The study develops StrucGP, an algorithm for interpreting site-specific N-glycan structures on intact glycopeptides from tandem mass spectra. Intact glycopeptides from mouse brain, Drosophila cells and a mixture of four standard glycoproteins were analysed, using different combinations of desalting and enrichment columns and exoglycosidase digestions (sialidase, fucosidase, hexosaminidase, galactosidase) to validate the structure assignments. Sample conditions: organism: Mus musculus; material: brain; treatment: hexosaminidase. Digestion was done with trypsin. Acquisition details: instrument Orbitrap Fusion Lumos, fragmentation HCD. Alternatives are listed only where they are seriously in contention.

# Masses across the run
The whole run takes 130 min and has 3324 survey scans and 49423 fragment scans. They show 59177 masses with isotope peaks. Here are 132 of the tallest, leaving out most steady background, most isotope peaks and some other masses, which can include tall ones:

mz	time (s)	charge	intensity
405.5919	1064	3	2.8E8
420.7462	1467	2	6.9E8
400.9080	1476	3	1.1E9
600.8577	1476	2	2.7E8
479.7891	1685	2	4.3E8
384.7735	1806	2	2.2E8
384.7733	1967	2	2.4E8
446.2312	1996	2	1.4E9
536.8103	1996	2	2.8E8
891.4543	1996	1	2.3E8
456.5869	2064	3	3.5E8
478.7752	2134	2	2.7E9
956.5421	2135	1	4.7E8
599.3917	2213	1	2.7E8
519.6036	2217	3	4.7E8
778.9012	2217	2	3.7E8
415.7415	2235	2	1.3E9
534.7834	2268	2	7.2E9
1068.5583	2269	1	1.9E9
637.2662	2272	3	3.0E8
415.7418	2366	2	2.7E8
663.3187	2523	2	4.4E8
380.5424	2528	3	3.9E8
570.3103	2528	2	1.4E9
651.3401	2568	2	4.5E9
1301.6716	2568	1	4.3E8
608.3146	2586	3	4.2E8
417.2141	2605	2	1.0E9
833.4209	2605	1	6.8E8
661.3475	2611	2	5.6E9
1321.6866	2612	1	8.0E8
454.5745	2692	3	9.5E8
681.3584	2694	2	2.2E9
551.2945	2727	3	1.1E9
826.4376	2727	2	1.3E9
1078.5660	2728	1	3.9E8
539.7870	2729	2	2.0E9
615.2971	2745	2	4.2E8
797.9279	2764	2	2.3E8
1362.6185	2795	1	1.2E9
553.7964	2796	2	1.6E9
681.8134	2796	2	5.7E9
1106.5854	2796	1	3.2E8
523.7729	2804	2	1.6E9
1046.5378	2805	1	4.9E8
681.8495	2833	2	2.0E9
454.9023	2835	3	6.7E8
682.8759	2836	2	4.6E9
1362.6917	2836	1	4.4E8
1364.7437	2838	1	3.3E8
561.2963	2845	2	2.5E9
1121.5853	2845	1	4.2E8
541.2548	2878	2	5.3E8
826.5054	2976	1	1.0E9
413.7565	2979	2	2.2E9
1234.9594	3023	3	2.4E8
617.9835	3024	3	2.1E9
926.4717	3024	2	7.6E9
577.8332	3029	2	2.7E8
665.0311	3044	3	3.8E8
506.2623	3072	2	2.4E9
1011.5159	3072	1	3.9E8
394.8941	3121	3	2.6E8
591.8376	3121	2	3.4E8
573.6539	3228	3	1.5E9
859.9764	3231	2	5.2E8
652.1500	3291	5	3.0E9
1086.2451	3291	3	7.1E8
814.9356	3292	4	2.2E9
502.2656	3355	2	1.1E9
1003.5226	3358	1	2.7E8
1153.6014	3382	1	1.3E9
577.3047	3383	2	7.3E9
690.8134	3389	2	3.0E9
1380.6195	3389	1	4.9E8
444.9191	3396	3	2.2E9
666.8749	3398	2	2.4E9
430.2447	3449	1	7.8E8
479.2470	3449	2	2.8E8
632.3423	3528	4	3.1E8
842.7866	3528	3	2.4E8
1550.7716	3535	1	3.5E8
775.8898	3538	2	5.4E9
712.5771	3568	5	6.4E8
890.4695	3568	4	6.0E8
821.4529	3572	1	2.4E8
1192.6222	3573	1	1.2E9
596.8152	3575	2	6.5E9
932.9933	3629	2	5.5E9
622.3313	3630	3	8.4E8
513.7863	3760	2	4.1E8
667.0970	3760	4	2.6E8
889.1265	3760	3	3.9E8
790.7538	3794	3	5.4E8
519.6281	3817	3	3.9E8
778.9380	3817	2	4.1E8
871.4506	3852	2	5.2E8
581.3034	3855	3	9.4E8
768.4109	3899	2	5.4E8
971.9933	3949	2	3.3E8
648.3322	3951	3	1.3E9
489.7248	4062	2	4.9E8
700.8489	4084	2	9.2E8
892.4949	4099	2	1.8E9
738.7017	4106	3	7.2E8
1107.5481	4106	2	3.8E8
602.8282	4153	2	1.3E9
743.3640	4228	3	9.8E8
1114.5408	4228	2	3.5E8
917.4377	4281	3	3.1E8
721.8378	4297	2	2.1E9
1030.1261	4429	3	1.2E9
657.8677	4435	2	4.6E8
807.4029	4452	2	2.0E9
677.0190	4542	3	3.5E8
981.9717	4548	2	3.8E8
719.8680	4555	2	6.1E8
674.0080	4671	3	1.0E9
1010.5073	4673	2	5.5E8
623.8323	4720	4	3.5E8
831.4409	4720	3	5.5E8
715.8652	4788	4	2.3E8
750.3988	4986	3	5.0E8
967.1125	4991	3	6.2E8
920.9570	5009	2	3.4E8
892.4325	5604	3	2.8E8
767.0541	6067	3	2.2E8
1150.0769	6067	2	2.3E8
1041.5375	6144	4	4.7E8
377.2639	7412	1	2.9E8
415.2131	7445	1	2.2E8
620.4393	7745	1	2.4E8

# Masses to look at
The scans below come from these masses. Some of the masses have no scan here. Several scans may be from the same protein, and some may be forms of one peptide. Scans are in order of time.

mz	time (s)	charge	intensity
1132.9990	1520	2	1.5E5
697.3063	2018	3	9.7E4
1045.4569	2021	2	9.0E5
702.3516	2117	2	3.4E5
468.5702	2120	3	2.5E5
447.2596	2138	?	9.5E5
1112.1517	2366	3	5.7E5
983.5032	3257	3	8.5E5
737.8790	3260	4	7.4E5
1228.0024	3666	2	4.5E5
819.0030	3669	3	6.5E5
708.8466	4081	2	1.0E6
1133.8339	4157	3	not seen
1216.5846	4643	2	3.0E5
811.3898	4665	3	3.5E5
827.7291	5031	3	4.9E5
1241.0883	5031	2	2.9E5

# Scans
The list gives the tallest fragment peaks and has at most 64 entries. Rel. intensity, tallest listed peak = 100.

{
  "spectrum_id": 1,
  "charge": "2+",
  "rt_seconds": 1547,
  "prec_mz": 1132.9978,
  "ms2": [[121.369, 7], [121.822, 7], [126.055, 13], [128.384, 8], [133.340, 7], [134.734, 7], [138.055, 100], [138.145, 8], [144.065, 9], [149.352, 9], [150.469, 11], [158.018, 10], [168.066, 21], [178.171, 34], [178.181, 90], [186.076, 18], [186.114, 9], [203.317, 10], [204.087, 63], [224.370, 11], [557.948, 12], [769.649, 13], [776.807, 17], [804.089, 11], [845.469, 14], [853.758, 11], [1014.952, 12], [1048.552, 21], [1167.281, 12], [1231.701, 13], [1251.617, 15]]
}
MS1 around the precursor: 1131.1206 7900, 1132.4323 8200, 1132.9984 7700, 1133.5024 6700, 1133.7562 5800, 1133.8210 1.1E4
What each peak is: none
Peptide: no peptide assigned

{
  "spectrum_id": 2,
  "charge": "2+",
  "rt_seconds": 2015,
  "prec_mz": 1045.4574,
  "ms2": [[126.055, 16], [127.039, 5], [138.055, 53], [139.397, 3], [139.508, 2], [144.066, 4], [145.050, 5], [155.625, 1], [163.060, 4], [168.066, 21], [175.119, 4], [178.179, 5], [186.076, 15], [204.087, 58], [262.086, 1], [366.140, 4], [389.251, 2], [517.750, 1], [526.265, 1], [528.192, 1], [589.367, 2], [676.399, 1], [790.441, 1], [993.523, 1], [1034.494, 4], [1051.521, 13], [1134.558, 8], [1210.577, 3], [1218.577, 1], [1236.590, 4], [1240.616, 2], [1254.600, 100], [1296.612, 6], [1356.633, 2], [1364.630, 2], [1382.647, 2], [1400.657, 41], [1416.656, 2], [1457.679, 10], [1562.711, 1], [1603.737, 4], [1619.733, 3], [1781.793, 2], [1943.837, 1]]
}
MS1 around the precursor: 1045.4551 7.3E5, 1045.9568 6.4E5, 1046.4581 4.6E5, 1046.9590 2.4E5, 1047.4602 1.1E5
What each peak is: 175.12 (y1 +R) | 389.25 (y3 +TL) | 589.37 (y5 +SL) | 676.40 (y6 +S) | 790.44 (y7 +N) | 262.09 (b2 +TC[+57.0215]) | 138.06 (oxonium HexNAc fragment) | 144.07 (oxonium HexNAc fragment) | 168.07 (oxonium HexNAc-2H2O) | 186.08 (oxonium HexNAc-H2O) | 204.09 (oxonium HexNAc) | 366.14 (oxonium HexHexNAc) | 526.27 (Y0^2) | 528.19 (oxonium Hex2HexNAc) | 1051.52 (Y0) | 1254.60 (Y1) | 1400.66 (Y1+Fuc) | 1457.68 (Y2) | 1603.74 (Y2+Fuc) | 1619.73 (Y3) | 1781.79 (Y4) | 1943.84 (Y5)
Peptide: TC[+57.0215]N[+1038.3751]SSLTLR (high)
From: Metabotropic glutamate receptor 5 (Grm5, Q3UVX5)

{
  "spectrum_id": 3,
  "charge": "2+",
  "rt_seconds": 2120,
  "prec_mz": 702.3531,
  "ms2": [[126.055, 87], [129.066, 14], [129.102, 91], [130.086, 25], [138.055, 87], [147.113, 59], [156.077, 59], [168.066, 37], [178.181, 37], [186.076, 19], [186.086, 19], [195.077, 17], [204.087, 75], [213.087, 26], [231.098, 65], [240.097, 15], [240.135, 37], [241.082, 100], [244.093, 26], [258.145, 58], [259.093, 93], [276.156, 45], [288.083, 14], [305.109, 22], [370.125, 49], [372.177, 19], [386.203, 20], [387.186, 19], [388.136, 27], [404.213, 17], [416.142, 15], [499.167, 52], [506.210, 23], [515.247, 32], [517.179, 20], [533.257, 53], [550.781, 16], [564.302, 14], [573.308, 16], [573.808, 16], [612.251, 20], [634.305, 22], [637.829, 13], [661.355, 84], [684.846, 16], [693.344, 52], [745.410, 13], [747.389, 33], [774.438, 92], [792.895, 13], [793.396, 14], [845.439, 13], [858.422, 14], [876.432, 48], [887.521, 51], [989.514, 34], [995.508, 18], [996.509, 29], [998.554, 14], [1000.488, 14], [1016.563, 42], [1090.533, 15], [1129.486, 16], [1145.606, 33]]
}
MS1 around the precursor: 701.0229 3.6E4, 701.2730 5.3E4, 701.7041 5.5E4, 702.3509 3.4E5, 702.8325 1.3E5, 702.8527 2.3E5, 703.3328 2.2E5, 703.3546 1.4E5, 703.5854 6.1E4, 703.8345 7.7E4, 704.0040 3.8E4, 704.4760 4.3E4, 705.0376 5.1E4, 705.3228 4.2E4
What each peak is: 147.11 (y1 +K) | 276.16 (y2 +E) | 404.21 (y3 +Q) | 533.26 (y4 +E) | 661.36 (y5 +K) | 774.44 (y6 +L) | 887.52 (y7 +L) | 1016.56 (y8 +E) | 1145.61 (y9 +E) | 573.31 (y9^2) | 637.83 (y10^2 +E) | 259.09 (b2 +EE) | 388.14 (b3 +E) | 517.18 (b4 +E) | 1000.49 (b8) | 129.10 (y1-H2O) | 130.09 (y1-NH3) | 258.15 (y2-H2O) | 386.20 (y3-H2O) | 387.19 (y3-NH3) | 515.25 (y4-H2O) | 998.55 (y8-H2O) | 564.30 (y9-H2O^2) | 241.08 (b2-H2O) | 370.13 (b3-H2O) | 499.17 (b4-H2O) | 612.25 (b5-H2O) | 231.10 (a2) | 693.34 (prec-H2O^2) | 372.18 (internal EEL) | 573.81 (y9^2 13C)
Peptide: EEEELLKEQEK (very high)
From: Protein piccolo (Pclo, Q9QYX7)
Probably co-isolated: GDDQLELKDDEK (2+), giving 288.08 (b3) | 416.14 (b4) | 506.21 (y4) | 634.31 (y5) | 747.39 (y6) | 876.43 (y7) | 989.51 (y8)

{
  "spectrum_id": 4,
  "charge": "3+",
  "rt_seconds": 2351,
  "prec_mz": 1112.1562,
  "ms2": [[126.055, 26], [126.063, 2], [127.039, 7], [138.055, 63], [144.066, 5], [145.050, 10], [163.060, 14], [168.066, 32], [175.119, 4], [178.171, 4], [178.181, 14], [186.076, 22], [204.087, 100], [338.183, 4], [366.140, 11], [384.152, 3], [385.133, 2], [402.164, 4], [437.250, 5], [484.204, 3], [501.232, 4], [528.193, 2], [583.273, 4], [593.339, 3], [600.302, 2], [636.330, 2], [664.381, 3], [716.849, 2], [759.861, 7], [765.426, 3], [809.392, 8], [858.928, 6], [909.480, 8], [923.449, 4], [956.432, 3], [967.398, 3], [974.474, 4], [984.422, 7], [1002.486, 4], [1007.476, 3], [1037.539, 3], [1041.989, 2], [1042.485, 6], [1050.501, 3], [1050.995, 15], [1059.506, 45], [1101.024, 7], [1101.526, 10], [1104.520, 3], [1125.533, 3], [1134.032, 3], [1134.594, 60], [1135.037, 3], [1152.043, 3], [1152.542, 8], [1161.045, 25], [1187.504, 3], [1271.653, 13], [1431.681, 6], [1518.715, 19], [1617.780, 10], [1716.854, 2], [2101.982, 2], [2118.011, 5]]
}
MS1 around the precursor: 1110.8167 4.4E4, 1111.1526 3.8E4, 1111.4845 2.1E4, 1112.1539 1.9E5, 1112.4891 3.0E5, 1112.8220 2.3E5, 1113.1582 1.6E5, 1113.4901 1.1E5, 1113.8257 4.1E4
What each peak is: 175.12 (y1 +R) | 338.18 (y2 +Y) | 437.25 (y3 +V) | 593.34 (y5 +GV) | 664.38 (y6 +A) | 765.43 (y7 +T) | 909.48 (y9 +GS) | 1037.54 (y10 +Q) | 1134.59 (y11 +P) | 1271.65 (y12 +H) | 636.33 (y12^2) | 1431.68 (y13 +C[+57.0215]) | 1518.72 (y14 +S) | 759.86 (y14^2) | 1617.78 (y15 +V) | 809.39 (y15^2) | 1716.85 (y16 +V) | 858.93 (y16^2) | 923.45 (y17^2 +E) | 1002.49 (y19^2 +GT) | 402.16 (b4) | 501.23 (b5 +V) | 600.30 (b6 +V) | 984.42 (b9 +SC[+57.0215]H) | 384.15 (b4-H2O) | 385.13 (b4-NH3) | 484.20 (b5-NH3) | 583.27 (b6-NH3) | 967.40 (b9-NH3) | 956.43 (a9) | 138.06 (oxonium HexNAc fragment) | 144.07 (oxonium HexNAc fragment) | 168.07 (oxonium HexNAc-2H2O) | 186.08 (oxonium HexNAc-H2O) | 204.09 (oxonium HexNAc) | 366.14 (oxonium HexHexNAc) | 528.19 (oxonium Hex2HexNAc) | 1059.51 (Y0^2) | 1161.05 (Y1^2) | 2118.01 (Y0)
Peptide: NGTEVVSC[+57.0215]HPQGSTAGVVYR carrying about 1216 Da of N-glycan of unsettled composition (high)
From: Plexin-C1 (Plxnc1, Q9QZC2)

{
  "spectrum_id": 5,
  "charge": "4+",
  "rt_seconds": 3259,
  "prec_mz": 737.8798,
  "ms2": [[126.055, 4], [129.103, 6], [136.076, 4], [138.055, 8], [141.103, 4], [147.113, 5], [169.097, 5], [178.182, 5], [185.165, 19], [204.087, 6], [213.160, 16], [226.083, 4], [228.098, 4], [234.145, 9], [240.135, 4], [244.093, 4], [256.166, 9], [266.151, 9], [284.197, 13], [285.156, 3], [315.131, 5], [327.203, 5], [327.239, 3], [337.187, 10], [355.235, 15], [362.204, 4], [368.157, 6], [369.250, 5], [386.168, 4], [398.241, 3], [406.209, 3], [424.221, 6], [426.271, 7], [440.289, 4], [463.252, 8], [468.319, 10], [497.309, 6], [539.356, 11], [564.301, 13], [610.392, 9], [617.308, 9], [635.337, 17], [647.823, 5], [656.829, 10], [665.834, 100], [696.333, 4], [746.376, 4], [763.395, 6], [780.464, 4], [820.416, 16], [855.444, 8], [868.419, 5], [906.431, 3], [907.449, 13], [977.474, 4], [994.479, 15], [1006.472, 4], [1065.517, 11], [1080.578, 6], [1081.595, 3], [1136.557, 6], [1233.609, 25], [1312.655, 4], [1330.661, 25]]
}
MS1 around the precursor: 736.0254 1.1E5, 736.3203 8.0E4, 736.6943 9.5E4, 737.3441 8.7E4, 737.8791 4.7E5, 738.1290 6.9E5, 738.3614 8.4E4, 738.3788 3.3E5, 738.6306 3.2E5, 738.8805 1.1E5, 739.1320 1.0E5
What each peak is: 147.11 (y1 +K) | 234.15 (y2 +S) | 362.20 (y3 +Q) | 463.25 (y4 +T) | 564.30 (y5 +T) | 635.34 (y6 +A) | 763.40 (y7 +Q) | 820.42 (y8 +G) | 907.45 (y9 +S) | 994.48 (y10 +S) | 1065.52 (y11 +A) | 1136.56 (y12 +A) | 1233.61 (y13 +P) | 617.31 (y13^2) | 1330.66 (y14 +P) | 665.83 (y14^2) | 213.16 (b2 +VL) | 284.20 (b3 +A) | 355.24 (b4 +A) | 468.32 (b5 +L) | 539.36 (b6 +A) | 610.39 (b7 +A) | 129.10 (y1-H2O) | 746.38 (y7-NH3) | 1312.66 (y14-H2O) | 656.83 (y14-H2O^2) | 780.46 (b9-H2O) | 185.17 (a2) | 327.24 (a4) | 141.10 (internal AP-CO) | 169.10 (internal AP) | 240.14 (internal PAA) | 256.17 (internal LAA) | 266.15 (internal APP) | 327.20 (internal AALA) | 337.19 (internal APPA) | 369.25 (internal LAAL) | 424.22 (internal PPAAS)
Peptide: VLAALAASTGSSSVASSSAPPAASSGQATTQSK (very high)
From: E3 ubiquitin-protein ligase UBR4 (Ubr4, A2AN08)

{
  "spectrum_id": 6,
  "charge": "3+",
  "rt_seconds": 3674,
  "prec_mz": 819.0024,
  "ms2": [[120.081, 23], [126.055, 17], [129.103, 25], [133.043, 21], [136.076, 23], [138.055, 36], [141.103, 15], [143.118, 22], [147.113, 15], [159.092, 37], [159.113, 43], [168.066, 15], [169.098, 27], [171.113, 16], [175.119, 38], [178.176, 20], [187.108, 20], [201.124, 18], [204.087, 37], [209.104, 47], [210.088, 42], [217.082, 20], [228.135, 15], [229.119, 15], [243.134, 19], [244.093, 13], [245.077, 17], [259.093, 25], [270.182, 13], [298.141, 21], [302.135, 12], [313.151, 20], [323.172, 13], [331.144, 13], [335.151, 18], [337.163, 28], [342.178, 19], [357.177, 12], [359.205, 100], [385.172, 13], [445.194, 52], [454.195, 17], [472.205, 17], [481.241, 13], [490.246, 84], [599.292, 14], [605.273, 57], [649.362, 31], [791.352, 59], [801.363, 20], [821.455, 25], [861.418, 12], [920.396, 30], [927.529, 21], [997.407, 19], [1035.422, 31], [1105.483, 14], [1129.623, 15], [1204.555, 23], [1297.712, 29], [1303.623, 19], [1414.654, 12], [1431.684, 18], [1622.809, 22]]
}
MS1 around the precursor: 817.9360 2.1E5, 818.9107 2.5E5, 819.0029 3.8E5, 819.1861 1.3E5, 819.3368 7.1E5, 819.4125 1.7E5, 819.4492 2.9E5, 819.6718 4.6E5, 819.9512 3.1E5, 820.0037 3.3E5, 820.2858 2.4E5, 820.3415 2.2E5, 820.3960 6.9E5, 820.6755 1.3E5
What each peak is: 175.12 (y1 +R) | 359.21 (y3 +PS) | 490.25 (y4 +M) | 605.27 (y5 +D) | 791.35 (y6 +W) | 920.40 (y7 +E) | 1035.42 (y8 +D) | 187.11 (b2 +SV) | 302.14 (b3 +D) | 342.18 (y3-NH3) | 169.10 (b2-H2O) | 385.17 (b4-H2O) | 472.21 (b5-H2O) | 801.36 (b8-NH3) | 159.11 (a2) | 159.09 (Imm-W)
Peptide: SVDTSVQTDDEDQDEWDMPSR (high)
From: Protein piccolo (Pclo, Q9QYX7)

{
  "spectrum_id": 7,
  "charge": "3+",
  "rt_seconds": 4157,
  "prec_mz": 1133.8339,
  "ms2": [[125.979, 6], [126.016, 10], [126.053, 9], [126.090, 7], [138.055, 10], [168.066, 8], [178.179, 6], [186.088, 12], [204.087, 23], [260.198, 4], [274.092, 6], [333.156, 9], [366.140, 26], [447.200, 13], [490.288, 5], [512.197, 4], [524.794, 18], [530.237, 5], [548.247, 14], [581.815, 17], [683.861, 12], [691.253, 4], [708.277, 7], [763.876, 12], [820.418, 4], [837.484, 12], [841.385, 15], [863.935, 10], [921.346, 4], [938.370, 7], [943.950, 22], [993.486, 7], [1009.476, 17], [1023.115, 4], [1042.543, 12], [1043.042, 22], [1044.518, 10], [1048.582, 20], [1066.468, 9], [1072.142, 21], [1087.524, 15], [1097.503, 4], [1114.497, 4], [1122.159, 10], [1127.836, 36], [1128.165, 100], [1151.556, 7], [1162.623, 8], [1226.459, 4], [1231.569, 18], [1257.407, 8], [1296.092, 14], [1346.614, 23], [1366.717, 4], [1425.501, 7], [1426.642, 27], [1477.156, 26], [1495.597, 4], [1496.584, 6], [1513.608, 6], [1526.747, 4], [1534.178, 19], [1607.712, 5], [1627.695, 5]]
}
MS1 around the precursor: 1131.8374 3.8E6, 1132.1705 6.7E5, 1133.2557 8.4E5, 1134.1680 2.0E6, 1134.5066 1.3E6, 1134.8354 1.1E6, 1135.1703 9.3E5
What each peak is: 260.20 (y2 +IK) | 490.29 (y4 +TE) | 837.48 (y7 +PHL) | 1048.58 (y9 +PN) | 524.79 (y9^2) | 1162.62 (y10 +N) | 581.82 (y10^2) | 1366.72 (y12 +GF) | 683.86 (y12^2) | 1526.75 (y13 +C[+57.0215]) | 763.88 (y13^2) | 820.42 (y14^2 +L) | 863.94 (y15^2 +S) | 943.95 (y16^2 +C[+57.0215]) | 993.49 (y17^2 +V) | 1087.52 (y19^2 +ST) | 1151.56 (y20^2 +Q) | 1231.57 (y21^2 +C[+57.0215]) | 1296.09 (y22^2 +E) | 1346.61 (y23^2 +T) | 1426.64 (y24^2 +C[+57.0215]) | 1477.16 (y25^2 +T) | 1534.18 (y26^2 +N) | 1023.12 (y26^3) | 1607.71 (y27^2 +F) | 1072.14 (y27^3) | 186.09 (b2 +AN) | 333.16 (b3 +F) | 447.20 (b4 +N) | 548.25 (b5 +T) | 708.28 (b6 +C[+57.0215]) | 938.37 (b8 +TE) | 1226.46 (b10 +C[+57.0215]Q) | 1513.61 (b13 +STV) | 530.24 (b5-H2O) | 691.25 (b6-NH3) | 921.35 (b8-NH3) | 1495.60 (b13-H2O) | 1496.58 (b13-NH3) | 1127.84 (prec-H2O^3) | 1128.17 (prec-NH3^3)
Peptide: ANFNTC[+57.0215]TEC[+57.0215]QSTVC[+57.0215]SLC[+57.0215]GFNPNPHLTEIK (very high)
From: Protein piccolo (Pclo, Q9QYX7)

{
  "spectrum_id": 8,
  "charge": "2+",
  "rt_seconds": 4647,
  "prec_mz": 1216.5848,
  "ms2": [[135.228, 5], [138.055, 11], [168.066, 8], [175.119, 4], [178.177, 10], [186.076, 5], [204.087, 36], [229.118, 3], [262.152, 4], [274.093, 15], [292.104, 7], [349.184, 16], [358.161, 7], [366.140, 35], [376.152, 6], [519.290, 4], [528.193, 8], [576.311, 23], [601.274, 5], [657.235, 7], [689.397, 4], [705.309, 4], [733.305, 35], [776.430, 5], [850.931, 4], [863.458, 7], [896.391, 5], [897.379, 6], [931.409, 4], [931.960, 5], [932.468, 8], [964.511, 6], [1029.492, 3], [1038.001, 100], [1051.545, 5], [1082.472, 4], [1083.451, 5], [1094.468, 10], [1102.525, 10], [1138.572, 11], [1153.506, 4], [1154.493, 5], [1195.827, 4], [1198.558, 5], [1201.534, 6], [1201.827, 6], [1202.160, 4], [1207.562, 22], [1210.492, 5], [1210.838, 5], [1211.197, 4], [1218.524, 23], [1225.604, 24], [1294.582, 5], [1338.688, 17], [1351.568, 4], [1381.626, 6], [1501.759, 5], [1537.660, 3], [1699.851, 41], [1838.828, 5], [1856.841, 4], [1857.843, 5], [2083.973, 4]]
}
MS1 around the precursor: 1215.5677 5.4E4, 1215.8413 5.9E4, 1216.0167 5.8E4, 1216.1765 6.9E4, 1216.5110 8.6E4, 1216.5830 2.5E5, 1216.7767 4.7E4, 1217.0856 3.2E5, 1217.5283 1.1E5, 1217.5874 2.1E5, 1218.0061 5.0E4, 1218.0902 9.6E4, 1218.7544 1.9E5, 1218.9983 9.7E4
What each peak is: 175.12 (y1 +R) | 262.15 (y2 +S) | 349.18 (y3 +S) | 519.29 (y5 +GI) | 576.31 (y6 +G) | 689.40 (y7 +I) | 776.43 (y8 +S) | 863.46 (y9 +S) | 964.51 (y10 +T) | 1051.55 (y11 +S) | 1138.57 (y12 +S) | 1225.60 (y13 +S) | 1338.69 (y14 +L) | 1501.76 (y15 +Y) | 1699.85 (y17 +PT) | 931.96 (y18^2 +Y) | 1038.00 (y20^2 +PD) | 1102.53 (y21^2 +E) | 229.12 (b2 +DL) | 358.16 (b3 +E) | 733.31 (b6 +PDY) | 931.41 (b8 +PT) | 1094.47 (b9 +Y) | 1207.56 (b10 +L) | 1294.58 (b11 +S) | 1381.63 (b12 +S) | 1856.84 (b17) | 2083.97 (b20 +GGI) | 1029.49 (y20-NH3^2) | 1838.83 (b17-H2O) | 705.31 (a6) | 376.15 (internal PDY) | 932.47 (y18^2 13C) | 1857.84 (b17 13C)
Peptide: DLEPDYPTYLSSSTSSIGGISSR (very high)
From: Protein piccolo (Pclo, Q9QYX7)

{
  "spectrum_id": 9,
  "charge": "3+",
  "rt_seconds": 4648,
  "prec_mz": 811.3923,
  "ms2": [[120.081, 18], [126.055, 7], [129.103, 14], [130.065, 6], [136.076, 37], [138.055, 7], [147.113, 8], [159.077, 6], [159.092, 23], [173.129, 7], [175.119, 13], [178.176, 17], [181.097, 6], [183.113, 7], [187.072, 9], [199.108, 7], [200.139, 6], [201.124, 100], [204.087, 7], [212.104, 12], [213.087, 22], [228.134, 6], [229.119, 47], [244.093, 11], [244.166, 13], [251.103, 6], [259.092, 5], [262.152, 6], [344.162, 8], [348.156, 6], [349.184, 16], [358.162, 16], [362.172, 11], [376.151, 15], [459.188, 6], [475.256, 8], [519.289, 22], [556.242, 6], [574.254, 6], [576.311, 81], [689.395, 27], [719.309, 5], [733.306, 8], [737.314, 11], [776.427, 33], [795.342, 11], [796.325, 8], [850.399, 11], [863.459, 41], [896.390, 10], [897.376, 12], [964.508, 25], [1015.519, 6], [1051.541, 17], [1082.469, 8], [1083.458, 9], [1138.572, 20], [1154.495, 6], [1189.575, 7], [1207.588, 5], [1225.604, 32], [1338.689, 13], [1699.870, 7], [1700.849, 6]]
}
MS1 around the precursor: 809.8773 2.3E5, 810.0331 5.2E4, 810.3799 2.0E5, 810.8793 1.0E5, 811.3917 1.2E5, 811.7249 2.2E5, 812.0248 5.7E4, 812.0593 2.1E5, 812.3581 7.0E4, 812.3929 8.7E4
Same neutral mass as scan 8, in a different charge state and at about the same time. Shared peaks include scan 8's y7, y8, y9, y10, y11, y12, y13 and y14.
What each peak is: 175.12 (y1 +R) | 262.15 (y2 +S) | 349.18 (y3 +S) | 519.29 (y5 +GI) | 576.31 (y6 +G) | 689.40 (y7 +I) | 776.43 (y8 +S) | 863.46 (y9 +S) | 964.51 (y10 +T) | 1051.54 (y11 +S) | 1138.57 (y12 +S) | 1225.60 (y13 +S) | 1338.69 (y14 +L) | 229.12 (b2 +DL) | 358.16 (b3 +E) | 733.31 (b6 +PDY) | 1207.59 (y13-H2O) | 201.12 (a2) | 181.10 (internal PT-H2O) | 199.11 (internal PT) | 213.09 (internal PD) | 228.13 (internal IGG) | 344.16 (internal YPT-H2O) | 362.17 (internal YPT) | 376.15 (internal PDY) | 475.26 (internal PTYL) | 574.25 (internal PDYPT) | 737.31 (internal PDYPTY) | 136.08 (Imm-Y)
Peptide: DLEPDYPTYLSSSTSSIGGISSR (very high)
From: Protein piccolo (Pclo, Q9QYX7)

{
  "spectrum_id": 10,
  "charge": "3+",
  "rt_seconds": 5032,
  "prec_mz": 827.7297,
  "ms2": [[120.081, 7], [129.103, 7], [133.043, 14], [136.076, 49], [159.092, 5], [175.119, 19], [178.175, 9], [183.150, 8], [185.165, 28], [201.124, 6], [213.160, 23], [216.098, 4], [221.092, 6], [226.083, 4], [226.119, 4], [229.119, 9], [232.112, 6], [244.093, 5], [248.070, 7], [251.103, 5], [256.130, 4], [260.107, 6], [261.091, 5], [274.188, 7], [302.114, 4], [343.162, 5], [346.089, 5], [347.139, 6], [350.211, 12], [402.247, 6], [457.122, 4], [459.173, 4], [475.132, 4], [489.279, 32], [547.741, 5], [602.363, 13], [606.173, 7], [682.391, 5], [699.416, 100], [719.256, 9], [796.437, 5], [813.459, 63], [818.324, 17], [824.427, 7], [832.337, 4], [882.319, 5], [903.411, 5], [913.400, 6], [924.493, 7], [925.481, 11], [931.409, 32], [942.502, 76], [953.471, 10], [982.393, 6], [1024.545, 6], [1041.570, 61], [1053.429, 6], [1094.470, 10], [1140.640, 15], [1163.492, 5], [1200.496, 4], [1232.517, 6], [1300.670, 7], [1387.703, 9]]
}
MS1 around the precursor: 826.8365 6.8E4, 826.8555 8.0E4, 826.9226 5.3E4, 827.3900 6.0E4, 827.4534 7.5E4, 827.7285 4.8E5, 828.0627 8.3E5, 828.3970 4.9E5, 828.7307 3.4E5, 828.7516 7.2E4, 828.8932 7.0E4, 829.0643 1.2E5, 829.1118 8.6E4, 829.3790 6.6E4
What each peak is: 175.12 (y1 +R) | 274.19 (y2 +V) | 402.25 (y3 +Q) | 489.28 (y4 +S) | 602.36 (y5 +I) | 699.42 (y6 +P) | 350.21 (y6^2) | 813.46 (y7 +N) | 942.50 (y8 +E) | 1041.57 (y9 +V) | 1140.64 (y10 +V) | 1300.67 (y11 +C[+57.0215]) | 1387.70 (y12 +S) | 213.16 (b2 +VL) | 818.32 (b7) | 931.41 (b8 +L) | 1094.47 (b9 +Y) | 682.39 (y6-NH3) | 796.44 (y7-NH3) | 924.49 (y8-H2O) | 925.48 (y8-NH3) | 1024.55 (y9-NH3) | 913.40 (b8-H2O) | 1163.49 (b10-H2O) | 185.17 (a2) | 903.41 (a8) | 201.12 (internal IS) | 216.10 (internal SQ) | 226.08 (internal EN-H2O) | 229.12 (internal DL) | 232.11 (internal C[+57.0215]V-CO) | 244.09 (internal EN) | 248.07 (internal SC[+57.0215]) | 251.10 (internal YS) | 260.11 (internal C[+57.0215]V) | 261.09 (internal ME) | 343.16 (internal VEN) | 346.09 (internal DDD) | 347.14 (internal SC[+57.0215]V) | 459.17 (internal DDDL) | 475.13 (internal EDDD) | 133.04 (Imm-C(cam)) | 136.08 (Imm-Y)
Peptide: VLMEDDDLYSC[+57.0215]VVENPISQVR (very high)
From: Hepatic and glial cell adhesion molecule (Hepacam, Q640R3)

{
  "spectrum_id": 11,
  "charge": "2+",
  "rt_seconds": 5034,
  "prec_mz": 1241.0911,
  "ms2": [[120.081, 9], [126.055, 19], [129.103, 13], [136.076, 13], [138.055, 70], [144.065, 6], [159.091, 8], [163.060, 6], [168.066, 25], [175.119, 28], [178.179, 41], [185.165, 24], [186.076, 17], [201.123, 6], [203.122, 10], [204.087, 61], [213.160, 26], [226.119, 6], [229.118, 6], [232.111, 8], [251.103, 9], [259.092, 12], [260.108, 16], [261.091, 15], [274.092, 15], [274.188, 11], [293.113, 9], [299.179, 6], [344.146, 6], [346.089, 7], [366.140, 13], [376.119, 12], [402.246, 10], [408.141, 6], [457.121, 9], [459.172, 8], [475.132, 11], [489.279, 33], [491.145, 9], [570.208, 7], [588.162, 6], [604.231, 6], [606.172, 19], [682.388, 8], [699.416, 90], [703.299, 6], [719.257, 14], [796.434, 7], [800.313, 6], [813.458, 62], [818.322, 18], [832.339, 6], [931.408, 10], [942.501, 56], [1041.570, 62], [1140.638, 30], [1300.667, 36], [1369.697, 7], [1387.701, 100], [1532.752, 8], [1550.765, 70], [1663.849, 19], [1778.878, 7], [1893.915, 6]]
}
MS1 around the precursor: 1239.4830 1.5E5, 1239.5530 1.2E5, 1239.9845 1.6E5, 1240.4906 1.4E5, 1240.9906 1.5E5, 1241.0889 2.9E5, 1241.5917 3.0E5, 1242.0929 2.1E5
The same neutral mass as scan 10, at another charge and at about the same time. Recurring here: scan 10's y4, y6, y7, y8, y9, y10, y11 and y12.
What each peak is: 175.12 (y1 +R) | 274.19 (y2 +V) | 402.25 (y3 +Q) | 489.28 (y4 +S) | 699.42 (y6 +PI) | 813.46 (y7 +N) | 942.50 (y8 +E) | 1041.57 (y9 +V) | 1140.64 (y10 +V) | 1300.67 (y11 +C[+57.0215]) | 1387.70 (y12 +S) | 1550.77 (y13 +Y) | 1663.85 (y14 +L) | 1778.88 (y15 +D) | 1893.92 (y16 +D) | 213.16 (b2 +VL) | 703.30 (b6) | 818.32 (b7 +D) | 931.41 (b8 +L) | 682.39 (y6-NH3) | 796.43 (y7-NH3) | 1369.70 (y12-H2O) | 1532.75 (y13-H2O) | 800.31 (b7-H2O) | 185.17 (a2) | 201.12 (internal IS) | 229.12 (internal DL) | 232.11 (internal C[+57.0215]V-CO) | 251.10 (internal YS) | 260.11 (internal C[+57.0215]V) | 261.09 (internal ME) | 344.15 (internal DDL) | 346.09 (internal DDD) | 376.12 (internal MED) | 459.17 (internal DDDL) | 475.13 (internal EDDD) | 491.15 (internal MEDD) | 136.08 (Imm-Y)
Peptide: VLMEDDDLYSC[+57.0215]VVENPISQVR (very high)
From: Hepatic and glial cell adhesion molecule (Hepacam, Q640R3)

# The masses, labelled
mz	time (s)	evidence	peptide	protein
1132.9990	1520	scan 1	not assigned	-
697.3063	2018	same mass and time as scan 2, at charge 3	TC[+57.0215]N[+1038.3751]SSLTLR	Grm5
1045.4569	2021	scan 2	TC[+57.0215]N[+1038.3751]SSLTLR	Grm5
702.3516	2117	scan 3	EEEELLKEQEK	Pclo
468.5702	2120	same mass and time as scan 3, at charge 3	EEEELLKEQEK	Pclo
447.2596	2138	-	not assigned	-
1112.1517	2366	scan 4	NGTEVVSC[+57.0215]HPQGSTAGVVYR carrying about 1216 Da of N-glycan of unsettled composition	Plxnc1
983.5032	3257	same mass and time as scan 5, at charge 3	VLAALAASTGSSSVASSSAPPAASSGQATTQSK	Ubr4
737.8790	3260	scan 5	VLAALAASTGSSSVASSSAPPAASSGQATTQSK	Ubr4
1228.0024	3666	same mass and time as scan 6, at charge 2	SVDTSVQTDDEDQDEWDMPSR	Pclo
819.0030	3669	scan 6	SVDTSVQTDDEDQDEWDMPSR	Pclo
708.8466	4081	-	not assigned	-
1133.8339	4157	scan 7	ANFNTC[+57.0215]TEC[+57.0215]QSTVC[+57.0215]SLC[+57.0215]GFNPNPHLTEIK	Pclo
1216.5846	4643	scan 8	DLEPDYPTYLSSSTSSIGGISSR	Pclo
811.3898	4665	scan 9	DLEPDYPTYLSSSTSSIGGISSR	Pclo
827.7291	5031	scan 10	VLMEDDDLYSC[+57.0215]VVENPISQVR	Hepacam
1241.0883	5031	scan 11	VLMEDDDLYSC[+57.0215]VVENPISQVR	Hepacam

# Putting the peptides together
- Scans 3, 6, 7, 8 and 9: 4 peptides of Protein piccolo (Pclo, Q9QYX7). These scans cover residues 548-576, 1716-1726, 3396-3416 and 4139-4161 of its 5068 residues.